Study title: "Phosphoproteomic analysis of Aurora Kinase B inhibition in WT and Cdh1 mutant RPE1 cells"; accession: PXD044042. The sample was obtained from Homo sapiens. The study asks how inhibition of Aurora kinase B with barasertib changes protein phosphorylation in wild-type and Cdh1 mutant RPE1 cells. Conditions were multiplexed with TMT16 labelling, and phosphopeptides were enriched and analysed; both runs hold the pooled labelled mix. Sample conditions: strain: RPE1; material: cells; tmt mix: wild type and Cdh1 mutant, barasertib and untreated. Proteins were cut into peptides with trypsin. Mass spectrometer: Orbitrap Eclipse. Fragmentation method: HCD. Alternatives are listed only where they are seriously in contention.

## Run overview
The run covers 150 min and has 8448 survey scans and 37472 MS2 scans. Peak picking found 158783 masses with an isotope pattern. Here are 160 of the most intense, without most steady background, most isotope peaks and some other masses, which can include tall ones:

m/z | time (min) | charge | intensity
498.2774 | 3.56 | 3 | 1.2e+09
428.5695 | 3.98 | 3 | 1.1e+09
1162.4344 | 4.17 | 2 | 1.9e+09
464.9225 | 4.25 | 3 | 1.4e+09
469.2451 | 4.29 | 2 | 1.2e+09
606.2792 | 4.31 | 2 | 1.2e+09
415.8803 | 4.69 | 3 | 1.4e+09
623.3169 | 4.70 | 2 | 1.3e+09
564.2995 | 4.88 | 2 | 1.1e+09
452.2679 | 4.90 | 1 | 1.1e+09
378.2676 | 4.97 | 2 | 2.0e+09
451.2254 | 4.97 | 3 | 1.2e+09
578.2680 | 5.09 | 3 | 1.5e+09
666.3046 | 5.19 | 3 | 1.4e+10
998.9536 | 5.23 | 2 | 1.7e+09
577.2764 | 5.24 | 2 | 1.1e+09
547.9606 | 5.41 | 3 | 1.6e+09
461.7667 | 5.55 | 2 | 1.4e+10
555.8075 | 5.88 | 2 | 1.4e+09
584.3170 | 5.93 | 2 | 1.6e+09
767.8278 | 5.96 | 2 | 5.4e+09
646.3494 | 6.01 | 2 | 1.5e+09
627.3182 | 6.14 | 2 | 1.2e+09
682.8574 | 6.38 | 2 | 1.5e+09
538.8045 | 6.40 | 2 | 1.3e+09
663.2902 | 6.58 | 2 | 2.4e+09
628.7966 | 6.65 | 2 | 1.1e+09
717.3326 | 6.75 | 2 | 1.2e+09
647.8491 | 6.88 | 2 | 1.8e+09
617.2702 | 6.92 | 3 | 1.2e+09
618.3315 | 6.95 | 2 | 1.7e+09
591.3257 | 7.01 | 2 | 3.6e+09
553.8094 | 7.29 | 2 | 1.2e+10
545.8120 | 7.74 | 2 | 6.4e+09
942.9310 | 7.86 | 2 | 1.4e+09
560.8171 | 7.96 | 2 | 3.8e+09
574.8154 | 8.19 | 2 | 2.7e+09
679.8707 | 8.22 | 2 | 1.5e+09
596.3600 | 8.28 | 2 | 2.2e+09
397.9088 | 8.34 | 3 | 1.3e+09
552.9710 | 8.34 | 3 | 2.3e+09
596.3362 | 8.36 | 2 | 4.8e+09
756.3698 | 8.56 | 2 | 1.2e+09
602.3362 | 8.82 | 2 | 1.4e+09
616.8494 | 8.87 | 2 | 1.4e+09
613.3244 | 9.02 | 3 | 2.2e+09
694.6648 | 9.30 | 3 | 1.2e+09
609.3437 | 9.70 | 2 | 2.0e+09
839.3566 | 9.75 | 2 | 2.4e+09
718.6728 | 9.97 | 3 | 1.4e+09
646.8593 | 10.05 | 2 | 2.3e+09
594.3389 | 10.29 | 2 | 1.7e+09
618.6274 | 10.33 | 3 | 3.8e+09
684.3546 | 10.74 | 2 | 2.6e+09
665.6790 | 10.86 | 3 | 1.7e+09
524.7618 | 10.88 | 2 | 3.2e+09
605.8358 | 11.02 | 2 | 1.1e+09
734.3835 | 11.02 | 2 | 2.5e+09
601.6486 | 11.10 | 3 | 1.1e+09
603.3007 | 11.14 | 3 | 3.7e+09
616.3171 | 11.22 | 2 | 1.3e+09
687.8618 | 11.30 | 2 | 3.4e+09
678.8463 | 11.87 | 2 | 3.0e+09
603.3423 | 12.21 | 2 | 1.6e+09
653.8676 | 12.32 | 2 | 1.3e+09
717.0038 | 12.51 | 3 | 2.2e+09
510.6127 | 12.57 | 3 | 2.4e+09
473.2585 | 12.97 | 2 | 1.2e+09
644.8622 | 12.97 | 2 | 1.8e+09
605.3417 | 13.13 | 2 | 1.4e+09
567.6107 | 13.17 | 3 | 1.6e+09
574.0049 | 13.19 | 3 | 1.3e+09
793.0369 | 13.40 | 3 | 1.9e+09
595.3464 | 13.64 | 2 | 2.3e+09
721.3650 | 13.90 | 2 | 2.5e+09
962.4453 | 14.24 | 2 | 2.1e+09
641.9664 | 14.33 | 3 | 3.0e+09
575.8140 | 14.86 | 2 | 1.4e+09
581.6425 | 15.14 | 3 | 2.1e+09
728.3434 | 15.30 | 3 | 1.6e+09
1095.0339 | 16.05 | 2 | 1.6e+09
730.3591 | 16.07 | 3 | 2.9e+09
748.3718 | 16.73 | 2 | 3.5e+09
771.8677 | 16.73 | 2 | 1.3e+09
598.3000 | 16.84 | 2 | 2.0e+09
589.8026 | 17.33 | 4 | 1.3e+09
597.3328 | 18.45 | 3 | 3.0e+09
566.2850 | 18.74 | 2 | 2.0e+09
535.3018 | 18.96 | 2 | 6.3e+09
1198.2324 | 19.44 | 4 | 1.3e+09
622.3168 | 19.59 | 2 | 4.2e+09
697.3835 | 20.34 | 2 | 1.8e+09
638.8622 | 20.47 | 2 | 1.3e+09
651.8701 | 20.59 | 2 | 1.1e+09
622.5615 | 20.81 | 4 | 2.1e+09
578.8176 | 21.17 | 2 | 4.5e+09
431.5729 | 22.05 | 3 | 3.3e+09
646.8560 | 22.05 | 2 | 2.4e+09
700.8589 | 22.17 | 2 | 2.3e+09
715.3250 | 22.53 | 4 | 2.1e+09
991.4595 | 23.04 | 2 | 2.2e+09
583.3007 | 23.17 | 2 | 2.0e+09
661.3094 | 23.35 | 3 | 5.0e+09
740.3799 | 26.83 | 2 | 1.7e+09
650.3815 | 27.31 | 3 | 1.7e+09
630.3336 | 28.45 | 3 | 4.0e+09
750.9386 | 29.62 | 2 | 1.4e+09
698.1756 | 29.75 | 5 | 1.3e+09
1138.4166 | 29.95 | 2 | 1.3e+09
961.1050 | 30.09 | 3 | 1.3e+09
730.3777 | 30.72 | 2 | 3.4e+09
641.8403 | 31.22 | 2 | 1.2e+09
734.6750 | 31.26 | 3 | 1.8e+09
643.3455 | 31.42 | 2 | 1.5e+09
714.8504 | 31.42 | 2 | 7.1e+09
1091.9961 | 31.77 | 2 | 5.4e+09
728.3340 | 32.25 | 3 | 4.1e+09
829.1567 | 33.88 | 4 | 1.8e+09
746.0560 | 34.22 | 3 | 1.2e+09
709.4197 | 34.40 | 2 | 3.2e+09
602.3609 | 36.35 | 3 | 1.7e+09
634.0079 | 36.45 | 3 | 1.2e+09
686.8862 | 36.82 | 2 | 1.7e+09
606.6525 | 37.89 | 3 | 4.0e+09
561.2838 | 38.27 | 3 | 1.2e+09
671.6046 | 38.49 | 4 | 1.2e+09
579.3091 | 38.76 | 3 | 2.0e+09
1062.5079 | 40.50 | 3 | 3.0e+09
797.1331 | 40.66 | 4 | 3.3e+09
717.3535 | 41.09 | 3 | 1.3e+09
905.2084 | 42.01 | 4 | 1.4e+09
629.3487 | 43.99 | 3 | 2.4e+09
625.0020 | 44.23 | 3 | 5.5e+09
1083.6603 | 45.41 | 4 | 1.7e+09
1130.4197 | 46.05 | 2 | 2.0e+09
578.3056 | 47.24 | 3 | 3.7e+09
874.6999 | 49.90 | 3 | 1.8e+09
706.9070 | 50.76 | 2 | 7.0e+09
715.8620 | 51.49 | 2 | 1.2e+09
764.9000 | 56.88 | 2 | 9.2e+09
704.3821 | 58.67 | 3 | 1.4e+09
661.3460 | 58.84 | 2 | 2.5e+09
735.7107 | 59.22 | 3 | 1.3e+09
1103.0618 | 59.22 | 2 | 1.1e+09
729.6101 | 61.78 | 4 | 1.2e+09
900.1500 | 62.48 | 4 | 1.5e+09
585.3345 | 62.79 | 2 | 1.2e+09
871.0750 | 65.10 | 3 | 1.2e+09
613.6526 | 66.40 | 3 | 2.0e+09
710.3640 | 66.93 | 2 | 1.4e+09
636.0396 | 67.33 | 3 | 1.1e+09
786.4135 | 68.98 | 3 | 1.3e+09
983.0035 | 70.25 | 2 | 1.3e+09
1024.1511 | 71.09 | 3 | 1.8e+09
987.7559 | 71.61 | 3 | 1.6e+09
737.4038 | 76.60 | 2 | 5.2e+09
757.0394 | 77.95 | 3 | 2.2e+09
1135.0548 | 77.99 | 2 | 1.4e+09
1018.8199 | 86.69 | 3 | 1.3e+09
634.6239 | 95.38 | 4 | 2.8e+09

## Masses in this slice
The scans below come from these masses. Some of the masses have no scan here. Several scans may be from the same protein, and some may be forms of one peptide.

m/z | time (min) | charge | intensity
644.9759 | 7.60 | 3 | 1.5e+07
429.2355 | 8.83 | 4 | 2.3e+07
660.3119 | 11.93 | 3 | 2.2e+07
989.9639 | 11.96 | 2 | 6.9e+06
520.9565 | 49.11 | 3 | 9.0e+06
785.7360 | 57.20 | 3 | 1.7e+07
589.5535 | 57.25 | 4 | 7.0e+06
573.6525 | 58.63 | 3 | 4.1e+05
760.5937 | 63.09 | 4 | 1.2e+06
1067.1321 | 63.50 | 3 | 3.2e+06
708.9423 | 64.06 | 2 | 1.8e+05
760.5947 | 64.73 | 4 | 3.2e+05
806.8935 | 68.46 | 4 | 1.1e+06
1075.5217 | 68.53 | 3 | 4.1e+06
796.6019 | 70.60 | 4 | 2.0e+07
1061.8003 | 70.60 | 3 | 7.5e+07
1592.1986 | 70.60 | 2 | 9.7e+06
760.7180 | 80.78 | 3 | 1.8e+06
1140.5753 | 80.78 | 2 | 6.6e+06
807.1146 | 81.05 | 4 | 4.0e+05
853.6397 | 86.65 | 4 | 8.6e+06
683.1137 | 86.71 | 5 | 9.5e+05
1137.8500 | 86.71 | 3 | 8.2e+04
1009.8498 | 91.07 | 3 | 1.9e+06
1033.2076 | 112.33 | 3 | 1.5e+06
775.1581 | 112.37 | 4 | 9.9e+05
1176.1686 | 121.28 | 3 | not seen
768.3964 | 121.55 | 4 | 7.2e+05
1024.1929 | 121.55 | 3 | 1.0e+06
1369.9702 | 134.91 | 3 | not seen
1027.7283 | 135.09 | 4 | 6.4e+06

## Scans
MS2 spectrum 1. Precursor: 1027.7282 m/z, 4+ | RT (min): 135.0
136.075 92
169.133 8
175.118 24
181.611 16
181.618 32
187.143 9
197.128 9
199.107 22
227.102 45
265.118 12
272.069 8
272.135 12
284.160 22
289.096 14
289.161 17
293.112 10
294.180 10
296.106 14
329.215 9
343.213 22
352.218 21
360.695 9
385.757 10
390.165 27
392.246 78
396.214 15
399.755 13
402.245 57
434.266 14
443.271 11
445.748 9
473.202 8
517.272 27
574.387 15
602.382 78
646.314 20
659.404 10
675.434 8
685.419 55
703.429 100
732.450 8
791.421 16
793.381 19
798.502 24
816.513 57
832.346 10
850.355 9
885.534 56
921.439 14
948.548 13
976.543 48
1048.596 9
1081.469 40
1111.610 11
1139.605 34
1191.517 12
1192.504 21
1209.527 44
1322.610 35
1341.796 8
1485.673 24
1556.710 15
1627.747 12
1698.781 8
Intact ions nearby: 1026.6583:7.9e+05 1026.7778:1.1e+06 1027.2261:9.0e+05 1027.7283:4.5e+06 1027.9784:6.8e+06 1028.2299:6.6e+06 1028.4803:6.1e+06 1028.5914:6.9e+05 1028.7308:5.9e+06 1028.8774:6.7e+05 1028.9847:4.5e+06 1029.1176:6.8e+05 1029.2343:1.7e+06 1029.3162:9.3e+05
Marked peaks: y1 +R at 175.118, y2 +N at 289.161, y3 +L at 402.245, y4 +D at 517.272, y5 +E at 646.314, y6 +F at 793.381, y7 +Q at 921.439, y8 +C[+57.0215] at 1081.469, y9 +Q at 1209.527, y10 +I at 1322.610, y11 +Y at 1485.673, y12 +A at 1556.710, y13 +A at 1627.747, y14 +A at 1698.781, b1 +[+304.2071]-S at 392.246, b3 +PL at 602.382, b4 +T at 703.429, b5 +I at 816.513, b6 +C[+57.0215] at 976.543, b7 +Y at 1139.605, y2-NH3 at 272.135, y9-H2O at 1191.517, y9-NH3 at 1192.504, b4-H2O at 685.419, b5-H2O at 798.502, a3 at 574.387, a4 at 675.434, a6 at 948.548, a7 at 1111.610, PE-CO internal at 199.107, PE internal at 227.102, YT internal at 265.118, QC[+57.0215] internal at 289.096, EY internal at 293.112, YPE internal at 390.165, imm. Y at 136.075
Peptide: [+304.2071]-SPLTIC[+57.0215]YPEYTGSNTYEEAAAYIQC[+57.0215]QFEDLNR
How sure: 0.99
Protein: Guanine nucleotide-binding protein G(i) subunit alpha-3 (GNAI3, P08754)

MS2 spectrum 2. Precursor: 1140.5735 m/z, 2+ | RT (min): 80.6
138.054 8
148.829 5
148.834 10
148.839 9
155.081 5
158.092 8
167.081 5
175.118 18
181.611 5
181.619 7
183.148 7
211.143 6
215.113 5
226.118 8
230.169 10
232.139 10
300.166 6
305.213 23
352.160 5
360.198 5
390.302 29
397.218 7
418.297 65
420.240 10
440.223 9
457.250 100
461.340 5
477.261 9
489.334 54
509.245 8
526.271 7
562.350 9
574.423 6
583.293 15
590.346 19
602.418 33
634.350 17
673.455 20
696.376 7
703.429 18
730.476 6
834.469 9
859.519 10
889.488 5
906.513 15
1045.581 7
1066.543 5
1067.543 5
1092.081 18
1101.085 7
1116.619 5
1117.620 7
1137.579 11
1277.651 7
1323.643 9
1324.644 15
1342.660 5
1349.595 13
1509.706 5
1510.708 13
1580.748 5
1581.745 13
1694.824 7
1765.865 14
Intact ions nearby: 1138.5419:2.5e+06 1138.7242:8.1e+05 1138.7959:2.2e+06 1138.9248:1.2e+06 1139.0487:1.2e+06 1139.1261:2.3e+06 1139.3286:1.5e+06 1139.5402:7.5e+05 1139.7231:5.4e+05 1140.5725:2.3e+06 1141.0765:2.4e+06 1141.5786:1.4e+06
Marked peaks: y1 +R at 175.118, y2 +G at 232.139, y4 +GA at 360.198, y5 +P at 457.250, b1 +[+304.2071]-L at 418.297, b2 +A at 489.334, b3 +L at 602.418, b4 +A at 673.455, b5 +G at 730.476, b6 +E at 859.519, b8 +GE at 1045.581, b9 +A at 1116.619, y1-NH3 at 158.092, y2-NH3 at 215.113, y5-NH3 at 440.223, y6-H3PO4 at 526.271, y7-H3PO4 at 583.293, y8-H3PO4 at 696.376, y10-H3PO4 at 906.513, y11-H3PO4 at 1066.543, y12-H3PO4 at 1137.579, y14-H3PO4 at 1323.643, y16-H3PO4 at 1509.706, y17-H3PO4 at 1580.748, a1 at 390.302, a2 at 461.340, a3 at 574.423, PG internal at 155.081, PL-CO internal at 183.148, PL internal at 211.143, PGA internal at 226.118, tag ion at 305.213, y11-H3PO4 M+1 at 1067.543
Peptide: [+304.2071]-LALAGEGEAC[+57.0215]PLLGS[+79.9663]PGAGR
How sure: 0.99
Protein: Interleukin-17 receptor A (IL17RA, Q96F46)

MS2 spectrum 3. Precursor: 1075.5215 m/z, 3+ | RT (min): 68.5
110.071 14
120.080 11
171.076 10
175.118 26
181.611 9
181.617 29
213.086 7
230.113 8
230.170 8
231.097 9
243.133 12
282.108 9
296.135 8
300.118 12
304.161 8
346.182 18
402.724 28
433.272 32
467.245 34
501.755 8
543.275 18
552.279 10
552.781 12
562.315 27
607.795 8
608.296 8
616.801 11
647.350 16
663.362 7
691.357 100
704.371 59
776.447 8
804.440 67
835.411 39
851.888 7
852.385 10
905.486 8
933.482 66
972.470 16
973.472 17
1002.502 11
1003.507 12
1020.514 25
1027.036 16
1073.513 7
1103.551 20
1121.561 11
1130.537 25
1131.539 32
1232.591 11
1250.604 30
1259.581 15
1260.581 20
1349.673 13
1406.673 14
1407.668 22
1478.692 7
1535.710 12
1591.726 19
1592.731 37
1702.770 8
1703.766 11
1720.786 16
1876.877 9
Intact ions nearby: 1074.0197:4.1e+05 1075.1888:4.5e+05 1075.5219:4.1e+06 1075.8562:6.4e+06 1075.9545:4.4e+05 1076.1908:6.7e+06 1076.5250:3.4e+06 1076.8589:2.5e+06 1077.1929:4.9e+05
Marked peaks: y1 +R at 175.118, y2 +E at 304.161, y5 +PFV at 647.350, y6 +G at 704.371, y7 +M at 835.411, y8 +H at 972.470, y9 +T at 1073.513, y10 +G at 1130.537, y11 +E at 1259.581, y15 at 1591.726, b1 +[+304.2071]-Q at 433.272, b2 +E at 562.315, b3 +E at 691.357, b4 +L at 804.440, b5 +E at 933.482, b6 +S at 1020.514, b7 +T at 1121.561, b8 +E at 1250.604, b9 +V at 1349.673, y16-NH3 at 1702.770, y16-NH3²⁺ at 851.888, b6-H2O at 1002.502, b7-H2O at 1103.551, b8-H2O at 1232.591, a3 at 663.362, a4 at 776.447, a5 at 905.486, TE-H2O internal at 213.086, TE internal at 231.097, EL internal at 243.133, GTH internal at 296.135, imm. H at 110.071, imm. F at 120.080, y16-NH3²⁺ M+1 at 852.385, y8 M+1 at 973.472, b6-H2O M+1 at 1003.507, y10 M+1 at 1131.539, y11 M+1 at 1260.581, y16-NH3 M+1 at 1703.766
Peptide: [+304.2071]-QEELESTEVGVQGGAFEGTHMGPFVER
How sure: 0.99
Protein: EH domain-containing protein 2 (EHD2, Q9NZN4)

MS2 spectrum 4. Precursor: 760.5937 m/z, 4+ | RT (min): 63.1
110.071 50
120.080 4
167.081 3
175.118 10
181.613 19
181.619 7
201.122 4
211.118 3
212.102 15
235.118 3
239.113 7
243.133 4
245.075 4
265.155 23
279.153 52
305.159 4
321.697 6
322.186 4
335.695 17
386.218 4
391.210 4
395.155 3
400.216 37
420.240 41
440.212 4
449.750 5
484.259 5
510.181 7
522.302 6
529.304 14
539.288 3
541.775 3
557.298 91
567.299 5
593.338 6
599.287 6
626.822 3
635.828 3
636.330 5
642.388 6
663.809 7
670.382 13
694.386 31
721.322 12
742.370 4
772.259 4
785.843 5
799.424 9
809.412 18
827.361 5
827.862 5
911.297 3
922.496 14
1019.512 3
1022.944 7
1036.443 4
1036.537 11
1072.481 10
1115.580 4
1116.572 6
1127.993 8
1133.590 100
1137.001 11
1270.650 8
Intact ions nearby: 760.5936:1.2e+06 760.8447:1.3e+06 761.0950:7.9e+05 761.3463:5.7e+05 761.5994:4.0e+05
Marked peaks: y1 +R at 175.118, y2 +F at 322.186, y4 +SL at 522.302, y5 +A at 593.338, y6 +T at 694.386, y7 +D at 809.412, y8 +I at 922.496, y9 +N at 1036.537, y10 +P at 1133.590, y10²⁺ at 567.299, y11 +H at 1270.650, y11²⁺ at 635.828, b1 +[+304.2071]-D at 420.240, b2 +H at 557.298, b2²⁺ at 279.153, b3 +I at 670.382, b3²⁺ at 335.695, b4 +E at 799.424, b4²⁺ at 400.216, b5²⁺ +V at 449.750, y2-NH3 at 305.159, y9-NH3 at 1019.512, y10-H2O at 1115.580, y10-NH3 at 1116.572, y11-H2O²⁺ at 626.822, b2-H2O at 539.288, b4-H2O²⁺ at 391.210, b6-H3PO4²⁺ at 484.259, b7-H3PO4²⁺ at 541.775, b8-H3PO4²⁺ at 599.287, b9-H3PO4²⁺ at 663.809, b10-H3PO4²⁺ at 721.322, b11-H3PO4²⁺ at 785.843, a2 at 529.304, a3 at 642.388, SL internal at 201.122, TH-CO internal at 211.118, PN internal at 212.102, HP internal at 235.118, TH internal at 239.113, IE internal at 243.133, DE internal at 245.075, PNID internal at 440.212, imm. H at 110.071, imm. F at 120.080
Peptide: [+304.2071]-DHIEVS[+79.9663]DDEDETHPNIDTASLFR
How sure: 0.99
Protein: Hsp90 co-chaperone Cdc37 (CDC37, Q16543)

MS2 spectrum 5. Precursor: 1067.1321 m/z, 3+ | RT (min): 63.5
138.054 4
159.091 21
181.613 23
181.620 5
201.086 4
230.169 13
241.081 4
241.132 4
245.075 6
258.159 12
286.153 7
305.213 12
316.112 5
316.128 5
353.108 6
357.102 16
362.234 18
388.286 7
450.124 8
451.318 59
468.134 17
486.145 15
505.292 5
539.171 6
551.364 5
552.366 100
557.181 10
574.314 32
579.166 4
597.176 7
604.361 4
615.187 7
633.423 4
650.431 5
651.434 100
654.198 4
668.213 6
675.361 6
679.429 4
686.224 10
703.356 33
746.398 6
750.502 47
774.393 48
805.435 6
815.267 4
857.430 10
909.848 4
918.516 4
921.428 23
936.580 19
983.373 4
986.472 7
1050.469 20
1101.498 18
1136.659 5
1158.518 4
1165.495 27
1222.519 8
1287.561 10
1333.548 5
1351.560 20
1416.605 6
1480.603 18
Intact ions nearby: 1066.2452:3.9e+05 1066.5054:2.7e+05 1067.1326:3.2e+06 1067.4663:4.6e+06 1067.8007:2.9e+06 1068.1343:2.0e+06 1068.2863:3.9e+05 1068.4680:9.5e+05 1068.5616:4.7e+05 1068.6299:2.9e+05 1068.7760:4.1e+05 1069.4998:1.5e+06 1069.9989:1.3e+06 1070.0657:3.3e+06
Marked peaks: y1 +K[+304.2071] at 451.318, y2 +T at 552.366, y3 +V at 651.434, y4 +V at 750.502, y5 +W at 936.580, y7 +AE at 1136.659, b1 +[+304.2071]-G at 362.234, b3 +PD at 574.314, b4 +E at 703.356, b5 +A at 774.393, b6 +M[+15.9949] at 921.428, b7 +E at 1050.469, b8 +D at 1165.495, b9 +G at 1222.519, b10 +E at 1351.560, b11 +E at 1480.603, y3-H2O at 633.423, b6-CH4SO at 857.430, b7-CH4SO at 986.472, b8-CH4SO at 1101.498, b9-CH4SO at 1158.518, b10-CH4SO at 1287.561, b10-H2O at 1333.548, b11-CH4SO at 1416.605, a4 at 675.361, a5 at 746.398, EA internal at 201.086, DE internal at 245.075, WV-CO internal at 258.159, WV internal at 286.153, DEA internal at 316.112, EW internal at 316.128, imm. W at 159.091, tag ion at 305.213
Peptide: [+304.2071]-GPDEAM[+15.9949]EDGEEGS[+79.9663]DDEAEWVVTK[+304.2071]
How sure: 0.99
Protein: EH domain-containing protein 2 (EHD2, Q9NZN4)

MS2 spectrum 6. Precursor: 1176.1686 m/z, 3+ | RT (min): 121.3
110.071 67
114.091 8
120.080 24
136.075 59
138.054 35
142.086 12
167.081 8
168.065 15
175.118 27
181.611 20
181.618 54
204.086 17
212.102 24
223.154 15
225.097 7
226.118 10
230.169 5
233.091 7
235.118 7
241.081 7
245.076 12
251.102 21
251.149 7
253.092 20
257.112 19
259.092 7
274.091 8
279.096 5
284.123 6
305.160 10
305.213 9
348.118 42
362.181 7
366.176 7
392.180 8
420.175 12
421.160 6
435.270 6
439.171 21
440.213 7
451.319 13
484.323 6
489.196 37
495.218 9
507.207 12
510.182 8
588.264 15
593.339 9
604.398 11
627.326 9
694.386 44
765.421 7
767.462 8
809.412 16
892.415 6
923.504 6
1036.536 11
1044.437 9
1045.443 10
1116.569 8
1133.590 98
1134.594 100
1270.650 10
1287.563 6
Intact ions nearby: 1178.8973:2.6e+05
Marked peaks: y1 +R at 175.118, y3 +LF at 435.270, y5 +AS at 593.339, y6 +T at 694.386, y7 +D at 809.412, y9 +NI at 1036.536, y10 +P at 1133.590, y11 +H at 1270.650, b1 +[+42.0106]-V at 142.086, b2 +D at 257.112, b3 +Y at 420.175, b4 +S at 507.207, b8 at 1044.437, y2-NH3 at 305.160, y10-NH3 at 1116.569, b4-H2O at 489.196, b5-H2O at 588.264, a1 at 114.091, a3 at 392.180, PN internal at 212.102, HI-CO internal at 223.154, DH-CO internal at 225.097, YS-H2O internal at 233.091, HP internal at 235.118, DE internal at 245.076, YS internal at 251.102, HI internal at 251.149, DH internal at 253.092, DY internal at 279.096, DHI internal at 366.176, WDH internal at 439.171, PNID internal at 440.213, DHIE internal at 495.218, imm. H at 110.071, imm. F at 120.080, imm. Y at 136.075, b8 M+1 at 1045.443, y10 M+1 at 1134.594
Peptide: [+42.0106]-VDYSVWDHIEVS[+79.9663]DDEDETHPNIDTASLFR
How sure: 0.50
Other possibilities: [+42.0106]-VDYSVWDHIEVSDDEDET[+79.9663]HPNIDTASLFR [0.40]
The site of the modification is ambiguous.
Protein: Hsp90 co-chaperone Cdc37 (CDC37, Q16543)

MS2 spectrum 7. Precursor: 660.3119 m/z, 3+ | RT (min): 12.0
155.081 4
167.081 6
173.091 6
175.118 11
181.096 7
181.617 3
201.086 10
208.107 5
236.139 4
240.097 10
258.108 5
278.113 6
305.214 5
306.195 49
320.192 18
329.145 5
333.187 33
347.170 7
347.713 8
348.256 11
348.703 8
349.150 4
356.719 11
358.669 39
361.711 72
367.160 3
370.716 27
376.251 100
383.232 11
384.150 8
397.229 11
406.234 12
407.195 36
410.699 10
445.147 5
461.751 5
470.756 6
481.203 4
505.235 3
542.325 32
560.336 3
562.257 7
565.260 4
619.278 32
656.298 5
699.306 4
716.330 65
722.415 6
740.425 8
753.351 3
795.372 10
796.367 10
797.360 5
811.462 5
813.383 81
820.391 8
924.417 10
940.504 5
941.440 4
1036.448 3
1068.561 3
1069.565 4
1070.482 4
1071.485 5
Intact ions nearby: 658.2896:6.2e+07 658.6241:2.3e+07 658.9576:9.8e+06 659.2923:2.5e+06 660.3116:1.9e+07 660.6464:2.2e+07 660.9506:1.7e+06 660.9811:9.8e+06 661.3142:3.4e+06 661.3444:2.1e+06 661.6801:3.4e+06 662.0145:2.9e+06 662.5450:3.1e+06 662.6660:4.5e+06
Marked peaks: y1 +R at 175.118, y3 +SA at 333.187, y5 +GD at 505.235, y6 +G at 562.257, y7 +G at 619.278, y8 +P at 716.330, y8²⁺ at 358.669, y9 +P at 813.383, y9²⁺ at 407.195, y10 +Q at 941.440, y11 +E at 1070.482, b1 +[+304.2071]-A at 376.251, y8-NH3 at 699.306, y9-H2O at 795.372, y10-NH3 at 924.417, y16-H3PO4²⁺ at 753.351, b3-H3PO4 at 542.325, b5-H3PO4 at 740.425, b5-H2O at 820.391, b6-H3PO4 at 811.462, b7-H3PO4 at 940.504, b8-H3PO4 at 1068.561, a1 at 348.256, PG internal at 155.081, TA internal at 173.091, AE internal at 201.086, EQ-H2O internal at 240.097, EQ internal at 258.108, AEQ internal at 329.145, PGGGD internal at 384.150, PPGGGD internal at 481.203, tag ion at 305.214, b8-H3PO4 M+1 at 1069.565, y11 M+1 at 1071.485
Peptide: [+304.2071]-APS[+79.9663]PTAEQPPGGGDSAR
How sure: 0.95
Protein: NGFI-A-binding protein 2 (NAB2, Q15742)

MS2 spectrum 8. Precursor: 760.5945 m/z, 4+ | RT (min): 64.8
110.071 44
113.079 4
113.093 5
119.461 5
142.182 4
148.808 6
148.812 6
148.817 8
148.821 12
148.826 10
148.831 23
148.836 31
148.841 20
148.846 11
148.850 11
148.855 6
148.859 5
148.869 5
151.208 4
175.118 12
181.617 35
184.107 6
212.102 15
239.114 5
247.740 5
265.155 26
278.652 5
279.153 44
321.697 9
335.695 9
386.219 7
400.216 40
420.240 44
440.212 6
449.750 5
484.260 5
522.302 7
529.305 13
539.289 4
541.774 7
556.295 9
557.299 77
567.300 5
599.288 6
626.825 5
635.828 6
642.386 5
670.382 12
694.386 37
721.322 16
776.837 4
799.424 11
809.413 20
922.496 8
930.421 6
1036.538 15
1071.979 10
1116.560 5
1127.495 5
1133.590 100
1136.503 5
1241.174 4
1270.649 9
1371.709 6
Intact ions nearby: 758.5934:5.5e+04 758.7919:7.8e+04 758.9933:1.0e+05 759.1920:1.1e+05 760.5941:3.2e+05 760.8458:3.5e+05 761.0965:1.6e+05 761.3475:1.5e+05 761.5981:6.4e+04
Same precursor as scan 4, but 2 min later. Shared peaks include that scan's y6, y7, y8, y9, y10, y10²⁺, y11 and y11²⁺.
Marked peaks: y1 +R at 175.118, y4 +SLF at 522.302, y6 +TA at 694.386, y7 +D at 809.413, y8 +I at 922.496, y9 +N at 1036.538, y10 +P at 1133.590, y10²⁺ at 567.300, y11 +H at 1270.649, y11²⁺ at 635.828, y16²⁺ at 930.421, b1 +[+304.2071]-D at 420.240, b2 +H at 557.299, b2²⁺ at 279.153, b3 +I at 670.382, b3²⁺ at 335.695, b4 +E at 799.424, b4²⁺ at 400.216, b5²⁺ +V at 449.750, y10-NH3 at 1116.560, y11-H2O²⁺ at 626.825, y19-H3PO4²⁺ at 1071.979, y20-H3PO4²⁺ at 1136.503, b2-H2O at 539.289, b6-H3PO4²⁺ at 484.260, b7-H3PO4²⁺ at 541.774, b8-H3PO4²⁺ at 599.288, b10-H3PO4²⁺ at 721.322, a2 at 529.305, a3 at 642.386, PN-CO internal at 184.107, PN internal at 212.102, TH internal at 239.114, PNID internal at 440.212, imm. H at 110.071
Peptide: [+304.2071]-DHIEVS[+79.9663]DDEDETHPNIDTASLFR
How sure: 0.99
Protein: Hsp90 co-chaperone Cdc37 (CDC37, Q16543)

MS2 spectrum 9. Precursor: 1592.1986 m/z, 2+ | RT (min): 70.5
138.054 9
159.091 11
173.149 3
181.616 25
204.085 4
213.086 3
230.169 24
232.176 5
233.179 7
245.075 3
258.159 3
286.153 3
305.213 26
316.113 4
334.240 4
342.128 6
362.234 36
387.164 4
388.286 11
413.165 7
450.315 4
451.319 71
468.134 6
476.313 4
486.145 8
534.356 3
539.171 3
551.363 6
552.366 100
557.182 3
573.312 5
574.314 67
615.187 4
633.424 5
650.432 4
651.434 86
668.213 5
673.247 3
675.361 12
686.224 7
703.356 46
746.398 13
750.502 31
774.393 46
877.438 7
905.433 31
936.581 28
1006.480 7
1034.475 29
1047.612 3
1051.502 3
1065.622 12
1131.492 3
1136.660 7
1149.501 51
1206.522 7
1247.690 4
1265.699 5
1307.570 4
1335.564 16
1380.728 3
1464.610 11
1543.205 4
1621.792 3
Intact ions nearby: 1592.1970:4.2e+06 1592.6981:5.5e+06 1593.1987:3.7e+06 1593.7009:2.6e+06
Relative to scan 5, this peptide measures about 15.99 Da lighter. Shared peaks include that scan's b4, b5, y1, y2, y3, y4, y5 and y7. Moved by the same mass: that scan's b6 to 905.433, b7 to 1034.475, b8 to 1149.501, b9 to 1206.522, b10 to 1335.564.
Marked peaks: y1 +K[+304.2071] at 451.319, y2 +T at 552.366, y3 +V at 651.434, y4 +V at 750.502, y5 +W at 936.581, y6 +E at 1065.622, y7 +A at 1136.660, y8 +E at 1265.699, y9 +D at 1380.728, b1 +[+304.2071]-G at 362.234, b3 +PD at 574.314, b4 +E at 703.356, b5 +A at 774.393, b6 +M at 905.433, b7 +E at 1034.475, b8 +D at 1149.501, b9 +G at 1206.522, b10 +E at 1335.564, b11 +E at 1464.610, y2-H2O at 534.356, y3-H2O at 633.424, y6-H2O at 1047.612, y8-H2O at 1247.690, y12-H3PO4 at 1621.792, b8-H2O at 1131.492, a1 at 334.240, a4 at 675.361, a5 at 746.398, a6 at 877.438, a7 at 1006.480, a10 at 1307.570, precursor-H3PO4²⁺ at 1543.205, PD internal at 213.086, DE internal at 245.075, WV-CO internal at 258.159, WV internal at 286.153, DEA internal at 316.113, PDE internal at 342.128, AEW internal at 387.164, PDEA internal at 413.165, PDEAME internal at 673.247, imm. W at 159.091, tag ion at 305.213
Peptide: [+304.2071]-GPDEAMEDGEEGS[+79.9663]DDEAEWVVTK[+304.2071]
How sure: 0.99
Protein: EH domain-containing protein 2 (EHD2, Q9NZN4)

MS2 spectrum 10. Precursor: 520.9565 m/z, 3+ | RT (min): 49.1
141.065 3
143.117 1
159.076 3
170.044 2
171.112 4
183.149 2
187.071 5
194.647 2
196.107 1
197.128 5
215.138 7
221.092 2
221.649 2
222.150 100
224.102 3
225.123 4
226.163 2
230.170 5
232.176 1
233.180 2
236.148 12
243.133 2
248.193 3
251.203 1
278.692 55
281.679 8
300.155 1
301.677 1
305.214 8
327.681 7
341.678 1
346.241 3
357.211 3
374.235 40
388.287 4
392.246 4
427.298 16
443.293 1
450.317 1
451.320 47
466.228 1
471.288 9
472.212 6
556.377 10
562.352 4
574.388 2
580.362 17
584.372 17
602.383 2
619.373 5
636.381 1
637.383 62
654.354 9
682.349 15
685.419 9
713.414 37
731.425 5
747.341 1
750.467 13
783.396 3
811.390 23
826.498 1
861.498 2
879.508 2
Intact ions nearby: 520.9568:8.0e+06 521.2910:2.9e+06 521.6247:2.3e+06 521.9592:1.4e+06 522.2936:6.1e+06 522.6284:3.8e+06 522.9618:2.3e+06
Marked peaks: y1 +K[+304.2071] at 451.320, y1²⁺ at 226.163, y2 +E at 580.362, y3 +G at 637.383, y4 +L at 750.467, y5 +E at 879.508, b1 +[+304.2071]-S[+79.9663] at 472.212, b3 +PL at 682.349, b4 +E at 811.390, y2-H2O at 562.352, y2-H2O²⁺ at 281.679, y3-H2O at 619.373, y5-H2O at 861.498, b2-H3PO4 at 471.288, b3-H3PO4 at 584.372, b4-H3PO4 at 713.414, b5-H3PO4 at 826.498, a3 at 654.354, a4 at 783.396, LG-CO internal at 143.117, GE-CO internal at 159.076, LG internal at 171.112, GE internal at 187.071, LE-CO internal at 215.138, LE-H2O internal at 225.123, LE internal at 243.133, ELG internal at 300.155, tag ion at 305.214
Peptide: [+304.2071]-S[+79.9663]PLELGEK[+304.2071]
How sure: 0.99
Protein: NGFI-A-binding protein 2 (NAB2, Q15742)

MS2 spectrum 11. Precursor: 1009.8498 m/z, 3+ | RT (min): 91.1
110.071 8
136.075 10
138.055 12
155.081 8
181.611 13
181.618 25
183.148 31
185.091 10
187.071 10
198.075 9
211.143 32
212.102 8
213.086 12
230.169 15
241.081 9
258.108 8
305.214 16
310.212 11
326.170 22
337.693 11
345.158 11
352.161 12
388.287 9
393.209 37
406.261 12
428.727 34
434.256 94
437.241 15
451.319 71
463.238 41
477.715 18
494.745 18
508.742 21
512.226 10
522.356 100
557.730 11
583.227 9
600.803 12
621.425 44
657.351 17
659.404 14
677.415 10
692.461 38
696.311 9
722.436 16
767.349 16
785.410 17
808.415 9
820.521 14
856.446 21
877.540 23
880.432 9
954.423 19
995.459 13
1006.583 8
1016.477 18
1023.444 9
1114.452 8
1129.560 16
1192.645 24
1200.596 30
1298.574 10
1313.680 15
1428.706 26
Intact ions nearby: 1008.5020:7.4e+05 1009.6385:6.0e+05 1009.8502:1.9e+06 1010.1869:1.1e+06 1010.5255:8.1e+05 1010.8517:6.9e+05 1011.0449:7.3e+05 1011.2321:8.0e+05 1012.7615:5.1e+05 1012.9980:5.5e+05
Marked peaks: y1 +K[+304.2071] at 451.319, y2 +A at 522.356, y3 +V at 621.425, y4 +A at 692.461, y6 +GA at 820.521, y7 +G at 877.540, y8 +E at 1006.583, y10 +GE at 1192.645, b1 +[+304.2071]-E at 434.256, b6 at 954.423, b7 +C[+57.0215] at 1114.452, b9 +LA at 1298.574, b4-H3PO4 at 657.351, b5-H3PO4 at 785.410, b6-H3PO4 at 856.446, b7-H3PO4 at 1016.477, b8-H3PO4 at 1129.560, b9-H3PO4 at 1200.596, b10-H3PO4 at 1313.680, b11-H3PO4 at 1428.706, a1 at 406.261, PG internal at 155.081, PL-CO internal at 183.148, DP-CO internal at 185.091, GE internal at 187.071, PL internal at 211.143, DP internal at 213.086, PLV internal at 310.212, IDP internal at 326.170, AC[+57.0215]L internal at 345.158, tag ion at 305.214
Peptide: [+304.2071]-EPGS[+79.9663]QAC[+57.0215]LAIDPLVGEEGGAAVAK[+304.2071]
How sure: 0.99
Protein: Interleukin-17 receptor A (IL17RA, Q96F46)

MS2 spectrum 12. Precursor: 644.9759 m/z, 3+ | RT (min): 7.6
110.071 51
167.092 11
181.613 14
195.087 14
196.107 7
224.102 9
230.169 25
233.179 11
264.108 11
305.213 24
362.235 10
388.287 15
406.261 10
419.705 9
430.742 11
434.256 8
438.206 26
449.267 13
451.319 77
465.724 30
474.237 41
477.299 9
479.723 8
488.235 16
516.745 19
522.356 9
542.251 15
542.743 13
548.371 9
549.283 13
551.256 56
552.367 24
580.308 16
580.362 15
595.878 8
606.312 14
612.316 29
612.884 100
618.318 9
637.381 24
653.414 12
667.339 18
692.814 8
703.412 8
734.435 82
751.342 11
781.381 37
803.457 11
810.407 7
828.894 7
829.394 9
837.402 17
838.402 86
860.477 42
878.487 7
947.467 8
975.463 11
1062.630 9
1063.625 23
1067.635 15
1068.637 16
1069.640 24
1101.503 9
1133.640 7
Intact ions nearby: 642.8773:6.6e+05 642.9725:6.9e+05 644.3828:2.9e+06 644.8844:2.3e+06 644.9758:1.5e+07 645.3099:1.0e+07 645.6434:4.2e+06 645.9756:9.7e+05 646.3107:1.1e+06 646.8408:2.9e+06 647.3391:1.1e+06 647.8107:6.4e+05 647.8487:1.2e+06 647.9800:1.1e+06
Marked peaks: y1 +K[+304.2071] at 451.319, y2 +E at 580.362, y3 +G at 637.381, y4 +P at 734.435, b1 +[+304.2071]-G at 362.235, b2 +S at 449.267, b3 +M at 580.308, b4 +S at 667.339, b5 +N at 781.381, b6 +G at 838.402, b7 +H at 975.463, b7²⁺ at 488.235, b8²⁺ +G at 516.745, y5-H3PO4 at 803.457, y6-H3PO4 at 860.477, y6-H3PO4²⁺ at 430.742, b9-H3PO4 at 1101.503, b9-H3PO4²⁺ at 551.256, b12-H3PO4²⁺ at 692.814, a6 at 810.407, a7 at 947.467, precursor-H3PO4³⁺ at 612.316, GH-CO internal at 167.092, GH internal at 195.087, imm. H at 110.071, tag ion at 305.213
Peptide: [+304.2071]-GSMSNGHGS[+79.9663]PGEK[+304.2071]
How sure: 0.99
Protein: NGFI-A-binding protein 2 (NAB2, Q15742)

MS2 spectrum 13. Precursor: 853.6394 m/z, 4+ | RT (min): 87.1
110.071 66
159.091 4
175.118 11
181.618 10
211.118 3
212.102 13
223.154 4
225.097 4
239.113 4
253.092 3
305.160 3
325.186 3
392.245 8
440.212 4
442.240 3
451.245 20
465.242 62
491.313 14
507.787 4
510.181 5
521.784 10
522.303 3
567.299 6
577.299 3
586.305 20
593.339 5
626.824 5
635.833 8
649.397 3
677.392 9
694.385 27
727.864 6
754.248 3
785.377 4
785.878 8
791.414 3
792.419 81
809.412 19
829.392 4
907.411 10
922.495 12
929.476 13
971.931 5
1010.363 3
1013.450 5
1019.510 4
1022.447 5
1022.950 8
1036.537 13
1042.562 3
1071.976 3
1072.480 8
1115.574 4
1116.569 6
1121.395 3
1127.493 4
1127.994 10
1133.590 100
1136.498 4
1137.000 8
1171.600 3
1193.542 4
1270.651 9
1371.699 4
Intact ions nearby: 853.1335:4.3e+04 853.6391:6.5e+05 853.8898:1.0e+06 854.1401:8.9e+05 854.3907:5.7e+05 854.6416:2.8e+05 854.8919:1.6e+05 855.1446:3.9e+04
Against scan 8, the neutral mass is about 372.18 Da heavier. The peaks in common include scan 8's y1, y4, y6, y7, y8, y9, y10 and y10²⁺. Moved by the same mass, divided by the ion's charge: scan 8's b1 to 792.419 (b4 here), b2 to 929.476 (b5 here), b2²⁺ to 465.242 (b5²⁺ here), b3 to 1042.562 (b6 here), b3²⁺ to 521.784 (b6²⁺ here).
Marked peaks: y1 +R at 175.118, y4 +SLF at 522.303, y5 +A at 593.339, y6 +T at 694.385, y7 +D at 809.412, y8 +I at 922.495, y9 +N at 1036.537, y10 +P at 1133.590, y10²⁺ at 567.299, y12 +TH at 1371.699, b1 +[+304.2071]-S at 392.245, b2 +V at 491.313, b3 +W at 677.392, b4 +D at 792.419, b5 +H at 929.476, b5²⁺ at 465.242, b6 +I at 1042.562, b6²⁺ at 521.784, b7 +E at 1171.600, b7²⁺ at 586.305, b8²⁺ +V at 635.833, y2-NH3 at 305.160, y9-NH3 at 1019.510, y10-H2O at 1115.574, y10-NH3 at 1116.569, y19-H3PO4²⁺ at 1071.976, y20-H3PO4²⁺ at 1136.498, b7-H2O²⁺ at 577.299, b10-H3PO4²⁺ at 727.864, b11-H3PO4²⁺ at 785.377, b13-H3PO4²⁺ at 907.411, b14-H3PO4²⁺ at 971.931, b15-H3PO4²⁺ at 1022.447, a3 at 649.397, TH-CO internal at 211.118, PN internal at 212.102, DH-CO internal at 225.097, TH internal at 239.113, DH internal at 253.092, PNI internal at 325.186, PNID internal at 440.212, imm. H at 110.071, imm. W at 159.091, b15-H3PO4²⁺ M+1 at 1022.950, y20-H3PO4²⁺ M+1 at 1137.000
Peptide: [+304.2071]-SVWDHIEVS[+79.9663]DDEDETHPNIDTASLFR
How sure: 0.99
Protein: Hsp90 co-chaperone Cdc37 (CDC37, Q16543)

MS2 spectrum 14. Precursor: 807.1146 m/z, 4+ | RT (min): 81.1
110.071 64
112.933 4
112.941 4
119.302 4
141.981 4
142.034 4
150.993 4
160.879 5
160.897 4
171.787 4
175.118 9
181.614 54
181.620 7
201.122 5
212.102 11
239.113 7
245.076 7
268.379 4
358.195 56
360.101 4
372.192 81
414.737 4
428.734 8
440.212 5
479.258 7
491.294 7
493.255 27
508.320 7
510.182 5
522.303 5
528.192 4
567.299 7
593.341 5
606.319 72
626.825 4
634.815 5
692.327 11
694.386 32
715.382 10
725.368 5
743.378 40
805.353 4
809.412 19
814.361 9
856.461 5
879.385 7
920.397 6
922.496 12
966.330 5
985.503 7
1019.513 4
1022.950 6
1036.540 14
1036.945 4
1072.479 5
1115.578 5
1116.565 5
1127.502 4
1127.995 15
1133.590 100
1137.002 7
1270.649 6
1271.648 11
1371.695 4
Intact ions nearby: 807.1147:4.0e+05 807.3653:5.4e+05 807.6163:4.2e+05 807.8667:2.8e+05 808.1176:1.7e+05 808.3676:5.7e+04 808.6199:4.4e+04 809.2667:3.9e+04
Against scan 8, the neutral mass is about 186.08 Da heavier. Shared peaks include that scan's y4, y6, y7, y8, y9, y10, y10²⁺ and y11. Shifted by that mass, divided by the ion's charge: that scan's b1 to 606.319 (b2 here), b2 to 743.378 (b3 here), b2²⁺ to 372.192 (b3²⁺ here), b3 to 856.461 (b4 here), b3²⁺ to 428.734 (b4²⁺ here).
Marked peaks: y1 +R at 175.118, y4 +SLF at 522.303, y5 +A at 593.341, y6 +T at 694.386, y7 +D at 809.412, y8 +I at 922.496, y9 +N at 1036.540, y10 +P at 1133.590, y10²⁺ at 567.299, y11 +H at 1270.649, y12 +T at 1371.695, b1 +[+304.2071]-W at 491.294, b2 +D at 606.319, b3 +H at 743.378, b3²⁺ at 372.192, b4 +I at 856.461, b4²⁺ at 428.734, b5 +E at 985.503, b5²⁺ at 493.255, y9-NH3 at 1019.513, y10-H2O at 1115.578, y10-NH3 at 1116.565, y11-H2O²⁺ at 626.825, b3-H2O at 725.368, b8-H3PO4²⁺ at 634.815, b9-H3PO4²⁺ at 692.327, b11-H3PO4²⁺ at 814.361, a3 at 715.382, SL internal at 201.122, PN internal at 212.102, TH internal at 239.113, DE internal at 245.076, DDE internal at 360.101, PNID internal at 440.212, HIEV internal at 479.258, imm. H at 110.071
Peptide: [+304.2071]-WDHIEVS[+79.9663]DDEDETHPNIDTASLFR
How sure: 0.99
Protein: Hsp90 co-chaperone Cdc37 (CDC37, Q16543)

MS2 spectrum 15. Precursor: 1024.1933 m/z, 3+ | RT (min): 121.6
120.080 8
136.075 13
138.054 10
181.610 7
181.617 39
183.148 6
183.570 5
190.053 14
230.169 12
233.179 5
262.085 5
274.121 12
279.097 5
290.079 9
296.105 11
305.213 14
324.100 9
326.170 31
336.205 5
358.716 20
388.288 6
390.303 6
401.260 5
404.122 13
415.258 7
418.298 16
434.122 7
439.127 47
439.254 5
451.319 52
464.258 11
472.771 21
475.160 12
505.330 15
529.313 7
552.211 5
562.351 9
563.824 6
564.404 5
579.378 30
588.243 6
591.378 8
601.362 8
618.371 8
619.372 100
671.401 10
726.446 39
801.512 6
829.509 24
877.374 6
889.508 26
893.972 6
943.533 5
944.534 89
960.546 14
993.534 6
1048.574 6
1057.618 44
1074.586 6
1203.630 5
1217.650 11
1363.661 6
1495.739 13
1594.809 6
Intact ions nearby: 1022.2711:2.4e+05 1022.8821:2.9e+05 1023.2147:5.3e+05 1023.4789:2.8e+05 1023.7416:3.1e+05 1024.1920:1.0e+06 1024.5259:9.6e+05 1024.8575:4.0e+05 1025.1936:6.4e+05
Marked peaks: y1 +K[+304.2071] at 451.319, y2 +Q at 579.378, y3 +F at 726.446, y4 +Y at 889.508, y5 +A at 960.546, y6 +N at 1074.586, y7 +E at 1203.630, y8 +C[+57.0215] at 1363.661, b1 +[+304.2071]-L at 418.298, b2 +S at 505.330, b3 +N at 619.372, b5 +PL at 829.509, b6 +D at 944.534, b7 +I at 1057.618, b8 +C[+57.0215] at 1217.650, b10 +YD at 1495.739, b11 +V at 1594.809, y2-NH3 at 562.351, b3-H2O at 601.362, a1 at 390.303, a3 at 591.378, a5 at 801.512, C[+57.0215]E-CO internal at 262.085, IC[+57.0215] internal at 274.121, YD internal at 279.097, C[+57.0215]E internal at 290.079, C[+57.0215]Y-CO internal at 296.105, C[+57.0215]Y internal at 324.100, PLD internal at 326.170, C[+57.0215]EN internal at 404.122, C[+57.0215]YD internal at 439.127, PLDI internal at 439.254, C[+57.0215]ENA internal at 475.160, DIC[+57.0215]Y internal at 552.211, imm. F at 120.080, imm. Y at 136.075, tag ion at 305.213
Peptide: [+304.2071]-LSNPLDIC[+57.0215]YDVLC[+57.0215]ENAYFQK[+304.2071]
How sure: 0.99
Protein: WD repeat-containing protein 11 (WDR11, Q9BZH6)

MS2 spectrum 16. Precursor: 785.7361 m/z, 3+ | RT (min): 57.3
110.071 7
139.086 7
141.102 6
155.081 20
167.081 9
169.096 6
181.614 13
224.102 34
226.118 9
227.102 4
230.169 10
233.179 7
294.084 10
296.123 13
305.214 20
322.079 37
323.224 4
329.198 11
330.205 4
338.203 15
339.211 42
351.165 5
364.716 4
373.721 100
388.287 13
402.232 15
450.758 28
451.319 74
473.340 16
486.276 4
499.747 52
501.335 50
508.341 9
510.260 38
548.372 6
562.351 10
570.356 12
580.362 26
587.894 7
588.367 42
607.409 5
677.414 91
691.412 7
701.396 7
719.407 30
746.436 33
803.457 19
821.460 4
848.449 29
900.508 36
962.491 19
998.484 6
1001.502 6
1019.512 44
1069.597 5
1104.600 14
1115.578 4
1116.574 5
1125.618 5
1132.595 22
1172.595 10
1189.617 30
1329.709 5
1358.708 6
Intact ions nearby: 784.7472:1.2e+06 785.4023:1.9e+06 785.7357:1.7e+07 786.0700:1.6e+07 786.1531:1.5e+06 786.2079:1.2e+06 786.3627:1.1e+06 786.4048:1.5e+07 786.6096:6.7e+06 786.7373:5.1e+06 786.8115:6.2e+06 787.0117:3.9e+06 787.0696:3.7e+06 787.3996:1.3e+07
Marked peaks: y1 +K[+304.2071] at 451.319, y2 +E at 580.362, y3 +P at 677.414, y3²⁺ at 339.211, y6 +PGS[+79.9663] at 998.484, y6²⁺ at 499.747, b2 +[+304.2071]-PV at 501.335, b3 +S at 588.367, b4 +M at 719.407, b5 +E at 848.449, b6 +N at 962.491, b7 +G at 1019.512, b8 +L at 1132.595, b9 +G at 1189.617, y2-H2O at 562.351, y3-H2O²⁺ at 330.205, y4-H3PO4 at 746.436, y4-H3PO4²⁺ at 373.721, y5-H3PO4 at 803.457, y5-H3PO4²⁺ at 402.232, y6-H3PO4 at 900.508, y6-H3PO4²⁺ at 450.758, y7-H3PO4²⁺ at 486.276, y9-H3PO4 at 1125.618, b3-H2O at 570.356, b4-H2O at 701.396, b7-H2O at 1001.502, b8-NH3 at 1115.578, b9-NH3 at 1172.595, a2 at 473.340, a4 at 691.412, a8 at 1104.600, PA-CO internal at 141.102, GP internal at 155.081, PA internal at 169.096, GPA internal at 226.118, PE internal at 227.102, PGS[+79.9663] internal at 322.079, tag ion at 305.214, b8-NH3 M+1 at 1116.574
Peptide: [+304.2071]-PVSMENGLGPAPGS[+79.9663]PEK[+304.2071]
How sure: 0.99
Protein: Zinc finger protein 385A (ZNF385A, Q96PM9)

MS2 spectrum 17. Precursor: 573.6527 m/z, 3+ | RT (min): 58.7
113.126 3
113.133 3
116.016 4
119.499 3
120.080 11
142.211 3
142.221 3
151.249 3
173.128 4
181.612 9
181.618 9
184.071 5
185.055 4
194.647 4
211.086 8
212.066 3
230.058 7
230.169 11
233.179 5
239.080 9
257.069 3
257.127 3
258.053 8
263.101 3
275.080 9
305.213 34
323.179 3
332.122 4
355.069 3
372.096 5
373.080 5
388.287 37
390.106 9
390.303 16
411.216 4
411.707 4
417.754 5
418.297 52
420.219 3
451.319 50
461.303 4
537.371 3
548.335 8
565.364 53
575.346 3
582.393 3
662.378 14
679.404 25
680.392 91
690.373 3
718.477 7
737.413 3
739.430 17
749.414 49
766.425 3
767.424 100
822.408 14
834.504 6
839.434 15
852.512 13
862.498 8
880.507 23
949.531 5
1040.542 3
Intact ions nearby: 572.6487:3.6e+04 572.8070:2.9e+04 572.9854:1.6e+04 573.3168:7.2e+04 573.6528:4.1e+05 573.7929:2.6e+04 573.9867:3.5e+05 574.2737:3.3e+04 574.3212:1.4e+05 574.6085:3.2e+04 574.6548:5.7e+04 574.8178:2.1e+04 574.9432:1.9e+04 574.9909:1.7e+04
Marked peaks: y1 +K[+304.2071] at 451.319, y3 +NN at 679.404, y4 +C[+57.0215] at 839.434, y4²⁺ at 420.219, b1 +[+304.2071]-L at 418.297, b2 +F at 565.364, b3 +D at 680.392, b4 +S at 767.424, b5 +I at 880.507, b6 +C[+57.0215] at 1040.542, y2-NH3 at 548.335, y4-NH3 at 822.408, y4-NH3²⁺ at 411.707, b3-H2O at 662.378, b4-H2O at 749.414, b5-H2O at 862.498, a1 at 390.303, a2 at 537.371, a4 at 739.430, a5 at 852.512, FD internal at 263.101, C[+57.0215]N internal at 275.080, imm. F at 120.080, tag ion at 305.213
Peptide: [+304.2071]-LFDSIC[+57.0215]NNK[+304.2071]
How sure: 0.99
Protein: Guanine nucleotide-binding protein G(i) subunit alpha-3 (GNAI3, P08754) (or a close relative)

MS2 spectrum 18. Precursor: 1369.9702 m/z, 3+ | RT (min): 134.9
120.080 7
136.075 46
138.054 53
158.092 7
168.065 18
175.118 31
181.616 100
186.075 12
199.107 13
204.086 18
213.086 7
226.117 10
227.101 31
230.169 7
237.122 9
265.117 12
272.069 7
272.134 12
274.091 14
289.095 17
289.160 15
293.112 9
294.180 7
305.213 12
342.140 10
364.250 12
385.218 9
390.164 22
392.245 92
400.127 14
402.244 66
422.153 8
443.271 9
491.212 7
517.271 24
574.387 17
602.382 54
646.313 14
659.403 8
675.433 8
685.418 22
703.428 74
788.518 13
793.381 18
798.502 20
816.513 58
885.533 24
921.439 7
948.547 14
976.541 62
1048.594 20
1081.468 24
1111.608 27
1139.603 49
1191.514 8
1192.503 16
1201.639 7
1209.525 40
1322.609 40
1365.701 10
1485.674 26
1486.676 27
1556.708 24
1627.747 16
The same neutral mass as scan 1, in a different charge state and at about the same time. Recurring here: scan 1's y6, y7, y8, y9, y10, y11, y12 and y13.
Marked peaks: y1 +R at 175.118, y2 +N at 289.160, y3 +L at 402.244, y4 +D at 517.271, y5 +E at 646.313, y6 +F at 793.381, y7 +Q at 921.439, y8 +C[+57.0215] at 1081.468, y9 +Q at 1209.525, y10 +I at 1322.609, y11 +Y at 1485.674, y12 +A at 1556.708, y13 +A at 1627.747, b1 +[+304.2071]-S at 392.245, b3 +PL at 602.382, b4 +T at 703.428, b5 +I at 816.513, b6 +C[+57.0215] at 976.541, b7 +Y at 1139.603, b9 +PE at 1365.701, y1-NH3 at 158.092, y2-NH3 at 272.134, y3-NH3 at 385.218, y9-H2O at 1191.514, y9-NH3 at 1192.503, b4-H2O at 685.418, b5-H2O at 798.502, a1 at 364.250, a3 at 574.387, a4 at 675.433, a5 at 788.518, a6 at 948.547, a7 at 1111.608, PE-CO internal at 199.107, PE internal at 227.101, YT-CO internal at 237.122, YT internal at 265.117, QC[+57.0215] internal at 289.095, EY internal at 293.112, YPE internal at 390.164, YEE internal at 422.153, PEYT internal at 491.212, imm. F at 120.080, imm. Y at 136.075, tag ion at 305.213, y11 M+1 at 1486.676
Peptide: [+304.2071]-SPLTIC[+57.0215]YPEYTGSNTYEEAAAYIQC[+57.0215]QFEDLNR
How sure: 0.99
Protein: Guanine nucleotide-binding protein G(i) subunit alpha-3 (GNAI3, P08754)

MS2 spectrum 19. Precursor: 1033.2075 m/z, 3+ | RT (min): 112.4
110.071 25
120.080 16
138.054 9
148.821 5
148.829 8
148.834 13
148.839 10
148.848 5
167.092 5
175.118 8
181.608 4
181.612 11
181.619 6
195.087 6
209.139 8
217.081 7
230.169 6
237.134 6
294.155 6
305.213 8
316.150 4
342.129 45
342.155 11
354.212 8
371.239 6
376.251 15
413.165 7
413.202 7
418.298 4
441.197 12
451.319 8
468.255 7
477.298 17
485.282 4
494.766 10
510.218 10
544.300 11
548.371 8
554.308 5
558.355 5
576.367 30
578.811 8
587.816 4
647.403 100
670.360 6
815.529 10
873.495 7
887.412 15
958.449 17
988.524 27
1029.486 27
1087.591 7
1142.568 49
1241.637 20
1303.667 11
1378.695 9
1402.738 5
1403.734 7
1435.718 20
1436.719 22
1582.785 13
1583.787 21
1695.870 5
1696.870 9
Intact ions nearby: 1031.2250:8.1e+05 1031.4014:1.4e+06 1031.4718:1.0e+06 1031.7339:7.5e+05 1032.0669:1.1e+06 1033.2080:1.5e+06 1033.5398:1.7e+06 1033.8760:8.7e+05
Marked peaks: y1 +R at 175.118, y3 +PV at 371.239, y4 +N at 485.282, y6 +GQ at 670.360, y8 +GC[+57.0215] at 887.412, y9 +A at 958.449, y10 +A at 1029.486, y11 +L at 1142.568, y12 +V at 1241.637, y13 +H at 1378.695, y14 +G at 1435.718, y15 +F at 1582.785, y16 +I at 1695.870, b1 +[+304.2071]-A at 376.251, b2 +T at 477.298, b3 +V at 576.367, b4 +A at 647.403, b6 +PE at 873.495, b7 +D at 988.524, b8 +V at 1087.591, b10 +SE at 1303.667, b11 +V at 1402.738, y3-NH3 at 354.212, y4-NH3 at 468.255, b3-H2O at 558.355, a3 at 548.371, GH-CO internal at 167.092, GH internal at 195.087, HV-CO internal at 209.139, SE internal at 217.081, HV internal at 237.134, GHV internal at 294.155, VSE internal at 316.150, PED internal at 342.129, FGH internal at 342.155, APED internal at 413.165, PEDV internal at 441.197, imm. H at 110.071, imm. F at 120.080, tag ion at 305.213, b11 M+1 at 1403.734, y14 M+1 at 1436.719, y15 M+1 at 1583.787, y16 M+1 at 1696.870
Peptide: [+304.2071]-ATVAPEDVSEVIFGHVLAAGC[+57.0215]GQNPVR
How sure: 0.99
Protein: Acetyl-CoA acetyltransferase, cytosolic (ACAT2, Q9BWD1)

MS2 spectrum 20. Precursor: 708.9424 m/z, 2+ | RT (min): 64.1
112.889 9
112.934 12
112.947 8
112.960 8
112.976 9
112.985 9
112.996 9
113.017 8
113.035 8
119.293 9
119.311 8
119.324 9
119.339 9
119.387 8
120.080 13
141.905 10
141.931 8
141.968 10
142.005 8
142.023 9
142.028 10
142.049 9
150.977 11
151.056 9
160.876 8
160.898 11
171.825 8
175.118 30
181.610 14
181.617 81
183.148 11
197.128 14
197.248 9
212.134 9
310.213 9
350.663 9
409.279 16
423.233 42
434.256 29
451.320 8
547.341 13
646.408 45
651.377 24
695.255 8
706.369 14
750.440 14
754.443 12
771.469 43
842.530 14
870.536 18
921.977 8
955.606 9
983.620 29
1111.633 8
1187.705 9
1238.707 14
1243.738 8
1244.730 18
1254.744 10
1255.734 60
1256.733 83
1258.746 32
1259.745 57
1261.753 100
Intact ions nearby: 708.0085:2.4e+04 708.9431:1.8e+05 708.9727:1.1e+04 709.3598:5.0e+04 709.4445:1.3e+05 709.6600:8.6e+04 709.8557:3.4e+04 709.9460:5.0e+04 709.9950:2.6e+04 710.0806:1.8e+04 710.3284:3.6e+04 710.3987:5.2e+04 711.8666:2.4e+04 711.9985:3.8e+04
Marked peaks: y1 +R at 175.118, y7 at 771.469, y8 +V at 870.536, y9 +I at 983.620, b1 +[+304.2071]-E at 434.256, b2 +I at 547.341, b3 +V at 646.408, b5 +PV at 842.530, b6 +L at 955.606, y7-NH3 at 754.443, IVP internal at 310.213, IVPV internal at 409.279
Peptide: [+304.2071]-EIVPVLVSTR
How sure: 0.99
Protein: Acetyl-CoA acetyltransferase, cytosolic (ACAT2, Q9BWD1)

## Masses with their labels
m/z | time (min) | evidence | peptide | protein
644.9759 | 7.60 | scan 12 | [+304.2071]-GSMSNGHGS[+79.9663]PGEK[+304.2071] | NAB2
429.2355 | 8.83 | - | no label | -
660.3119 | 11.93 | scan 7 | [+304.2071]-APS[+79.9663]PTAEQPPGGGDSAR | NAB2
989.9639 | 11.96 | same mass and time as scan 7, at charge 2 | [+304.2071]-APS[+79.9663]PTAEQPPGGGDSAR | NAB2
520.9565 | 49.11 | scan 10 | [+304.2071]-S[+79.9663]PLELGEK[+304.2071] | NAB2
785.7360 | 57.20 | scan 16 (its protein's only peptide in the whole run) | [+304.2071]-PVSMENGLGPAPGS[+79.9663]PEK[+304.2071] | ZNF385A (rests on one peptide)
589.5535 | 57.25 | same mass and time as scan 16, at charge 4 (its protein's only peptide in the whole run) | [+304.2071]-PVSMENGLGPAPGS[+79.9663]PEK[+304.2071] | ZNF385A (rests on one peptide)
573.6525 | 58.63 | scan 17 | [+304.2071]-LFDSIC[+57.0215]NNK[+304.2071] | GNAI3 (or a close relative)
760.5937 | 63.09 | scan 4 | [+304.2071]-DHIEVS[+79.9663]DDEDETHPNIDTASLFR | CDC37
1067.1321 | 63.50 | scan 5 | [+304.2071]-GPDEAM[+15.9949]EDGEEGS[+79.9663]DDEAEWVVTK[+304.2071] | EHD2
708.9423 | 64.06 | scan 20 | [+304.2071]-EIVPVLVSTR | ACAT2
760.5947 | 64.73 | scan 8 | [+304.2071]-DHIEVS[+79.9663]DDEDETHPNIDTASLFR | CDC37
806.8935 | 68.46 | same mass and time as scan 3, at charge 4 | [+304.2071]-QEELESTEVGVQGGAFEGTHMGPFVER | EHD2
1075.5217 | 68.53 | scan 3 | [+304.2071]-QEELESTEVGVQGGAFEGTHMGPFVER | EHD2
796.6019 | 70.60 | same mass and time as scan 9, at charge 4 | [+304.2071]-GPDEAMEDGEEGS[+79.9663]DDEAEWVVTK[+304.2071] | EHD2
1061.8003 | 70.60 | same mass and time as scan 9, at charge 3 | [+304.2071]-GPDEAMEDGEEGS[+79.9663]DDEAEWVVTK[+304.2071] | EHD2
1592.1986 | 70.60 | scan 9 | [+304.2071]-GPDEAMEDGEEGS[+79.9663]DDEAEWVVTK[+304.2071] | EHD2
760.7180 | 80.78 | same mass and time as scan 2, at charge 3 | [+304.2071]-LALAGEGEAC[+57.0215]PLLGS[+79.9663]PGAGR | IL17RA
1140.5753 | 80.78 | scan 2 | [+304.2071]-LALAGEGEAC[+57.0215]PLLGS[+79.9663]PGAGR | IL17RA
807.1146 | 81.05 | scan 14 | [+304.2071]-WDHIEVS[+79.9663]DDEDETHPNIDTASLFR | CDC37
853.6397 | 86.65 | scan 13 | [+304.2071]-SVWDHIEVS[+79.9663]DDEDETHPNIDTASLFR | CDC37
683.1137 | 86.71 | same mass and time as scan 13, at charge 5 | [+304.2071]-SVWDHIEVS[+79.9663]DDEDETHPNIDTASLFR | CDC37
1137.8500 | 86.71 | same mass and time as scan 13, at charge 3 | [+304.2071]-SVWDHIEVS[+79.9663]DDEDETHPNIDTASLFR | CDC37
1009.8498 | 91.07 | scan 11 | [+304.2071]-EPGS[+79.9663]QAC[+57.0215]LAIDPLVGEEGGAAVAK[+304.2071] | IL17RA
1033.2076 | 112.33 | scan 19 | [+304.2071]-ATVAPEDVSEVIFGHVLAAGC[+57.0215]GQNPVR | ACAT2
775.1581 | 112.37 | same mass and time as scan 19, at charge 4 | [+304.2071]-ATVAPEDVSEVIFGHVLAAGC[+57.0215]GQNPVR | ACAT2
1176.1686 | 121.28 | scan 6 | [+42.0106]-VDYSVWDHIEVS[+79.9663]DDEDETHPNIDTASLFR (site uncertain) | CDC37
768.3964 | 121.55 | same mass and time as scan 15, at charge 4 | [+304.2071]-LSNPLDIC[+57.0215]YDVLC[+57.0215]ENAYFQK[+304.2071] | WDR11
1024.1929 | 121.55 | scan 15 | [+304.2071]-LSNPLDIC[+57.0215]YDVLC[+57.0215]ENAYFQK[+304.2071] | WDR11
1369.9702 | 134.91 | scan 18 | [+304.2071]-SPLTIC[+57.0215]YPEYTGSNTYEEAAAYIQC[+57.0215]QFEDLNR | GNAI3
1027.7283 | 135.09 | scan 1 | [+304.2071]-SPLTIC[+57.0215]YPEYTGSNTYEEAAAYIQC[+57.0215]QFEDLNR | GNAI3

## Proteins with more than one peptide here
- Scans 1, 17 and 18: 2 peptides of Guanine nucleotide-binding protein G(i) subunit alpha-3 (GNAI3, P08754). These scans cover residues 249-257 and 281-312 of its 354 residues. 1 of the peptides could also come from a close relative.
- Scans 2 and 11: 2 peptides of Interleukin-17 receptor A (IL17RA, Q96F46). These scans cover residues 626-649 and 694-713 of its 866 residues.
- Scans 3, 5 and 9: 2 peptides of EH domain-containing protein 2 (EHD2, Q9NZN4). These scans cover residues 399-448 of its 543 residues.
- Scans 4, 6, 8, 13 and 14: 4 peptides of Hsp90 co-chaperone Cdc37 (CDC37, Q16543). These scans cover residues 2-30 of its 378 residues.
- Scans 7, 10 and 12: 3 peptides of NGFI-A-binding protein 2 (NAB2, Q15742). These scans cover residues 4-20, 139-151 and 162-169 of its 525 residues.
- Scans 19 and 20: 2 peptides of Acetyl-CoA acetyltransferase, cytosolic (ACAT2, Q9BWD1). These scans cover residues 45-71 and 201-210 of its 397 residues.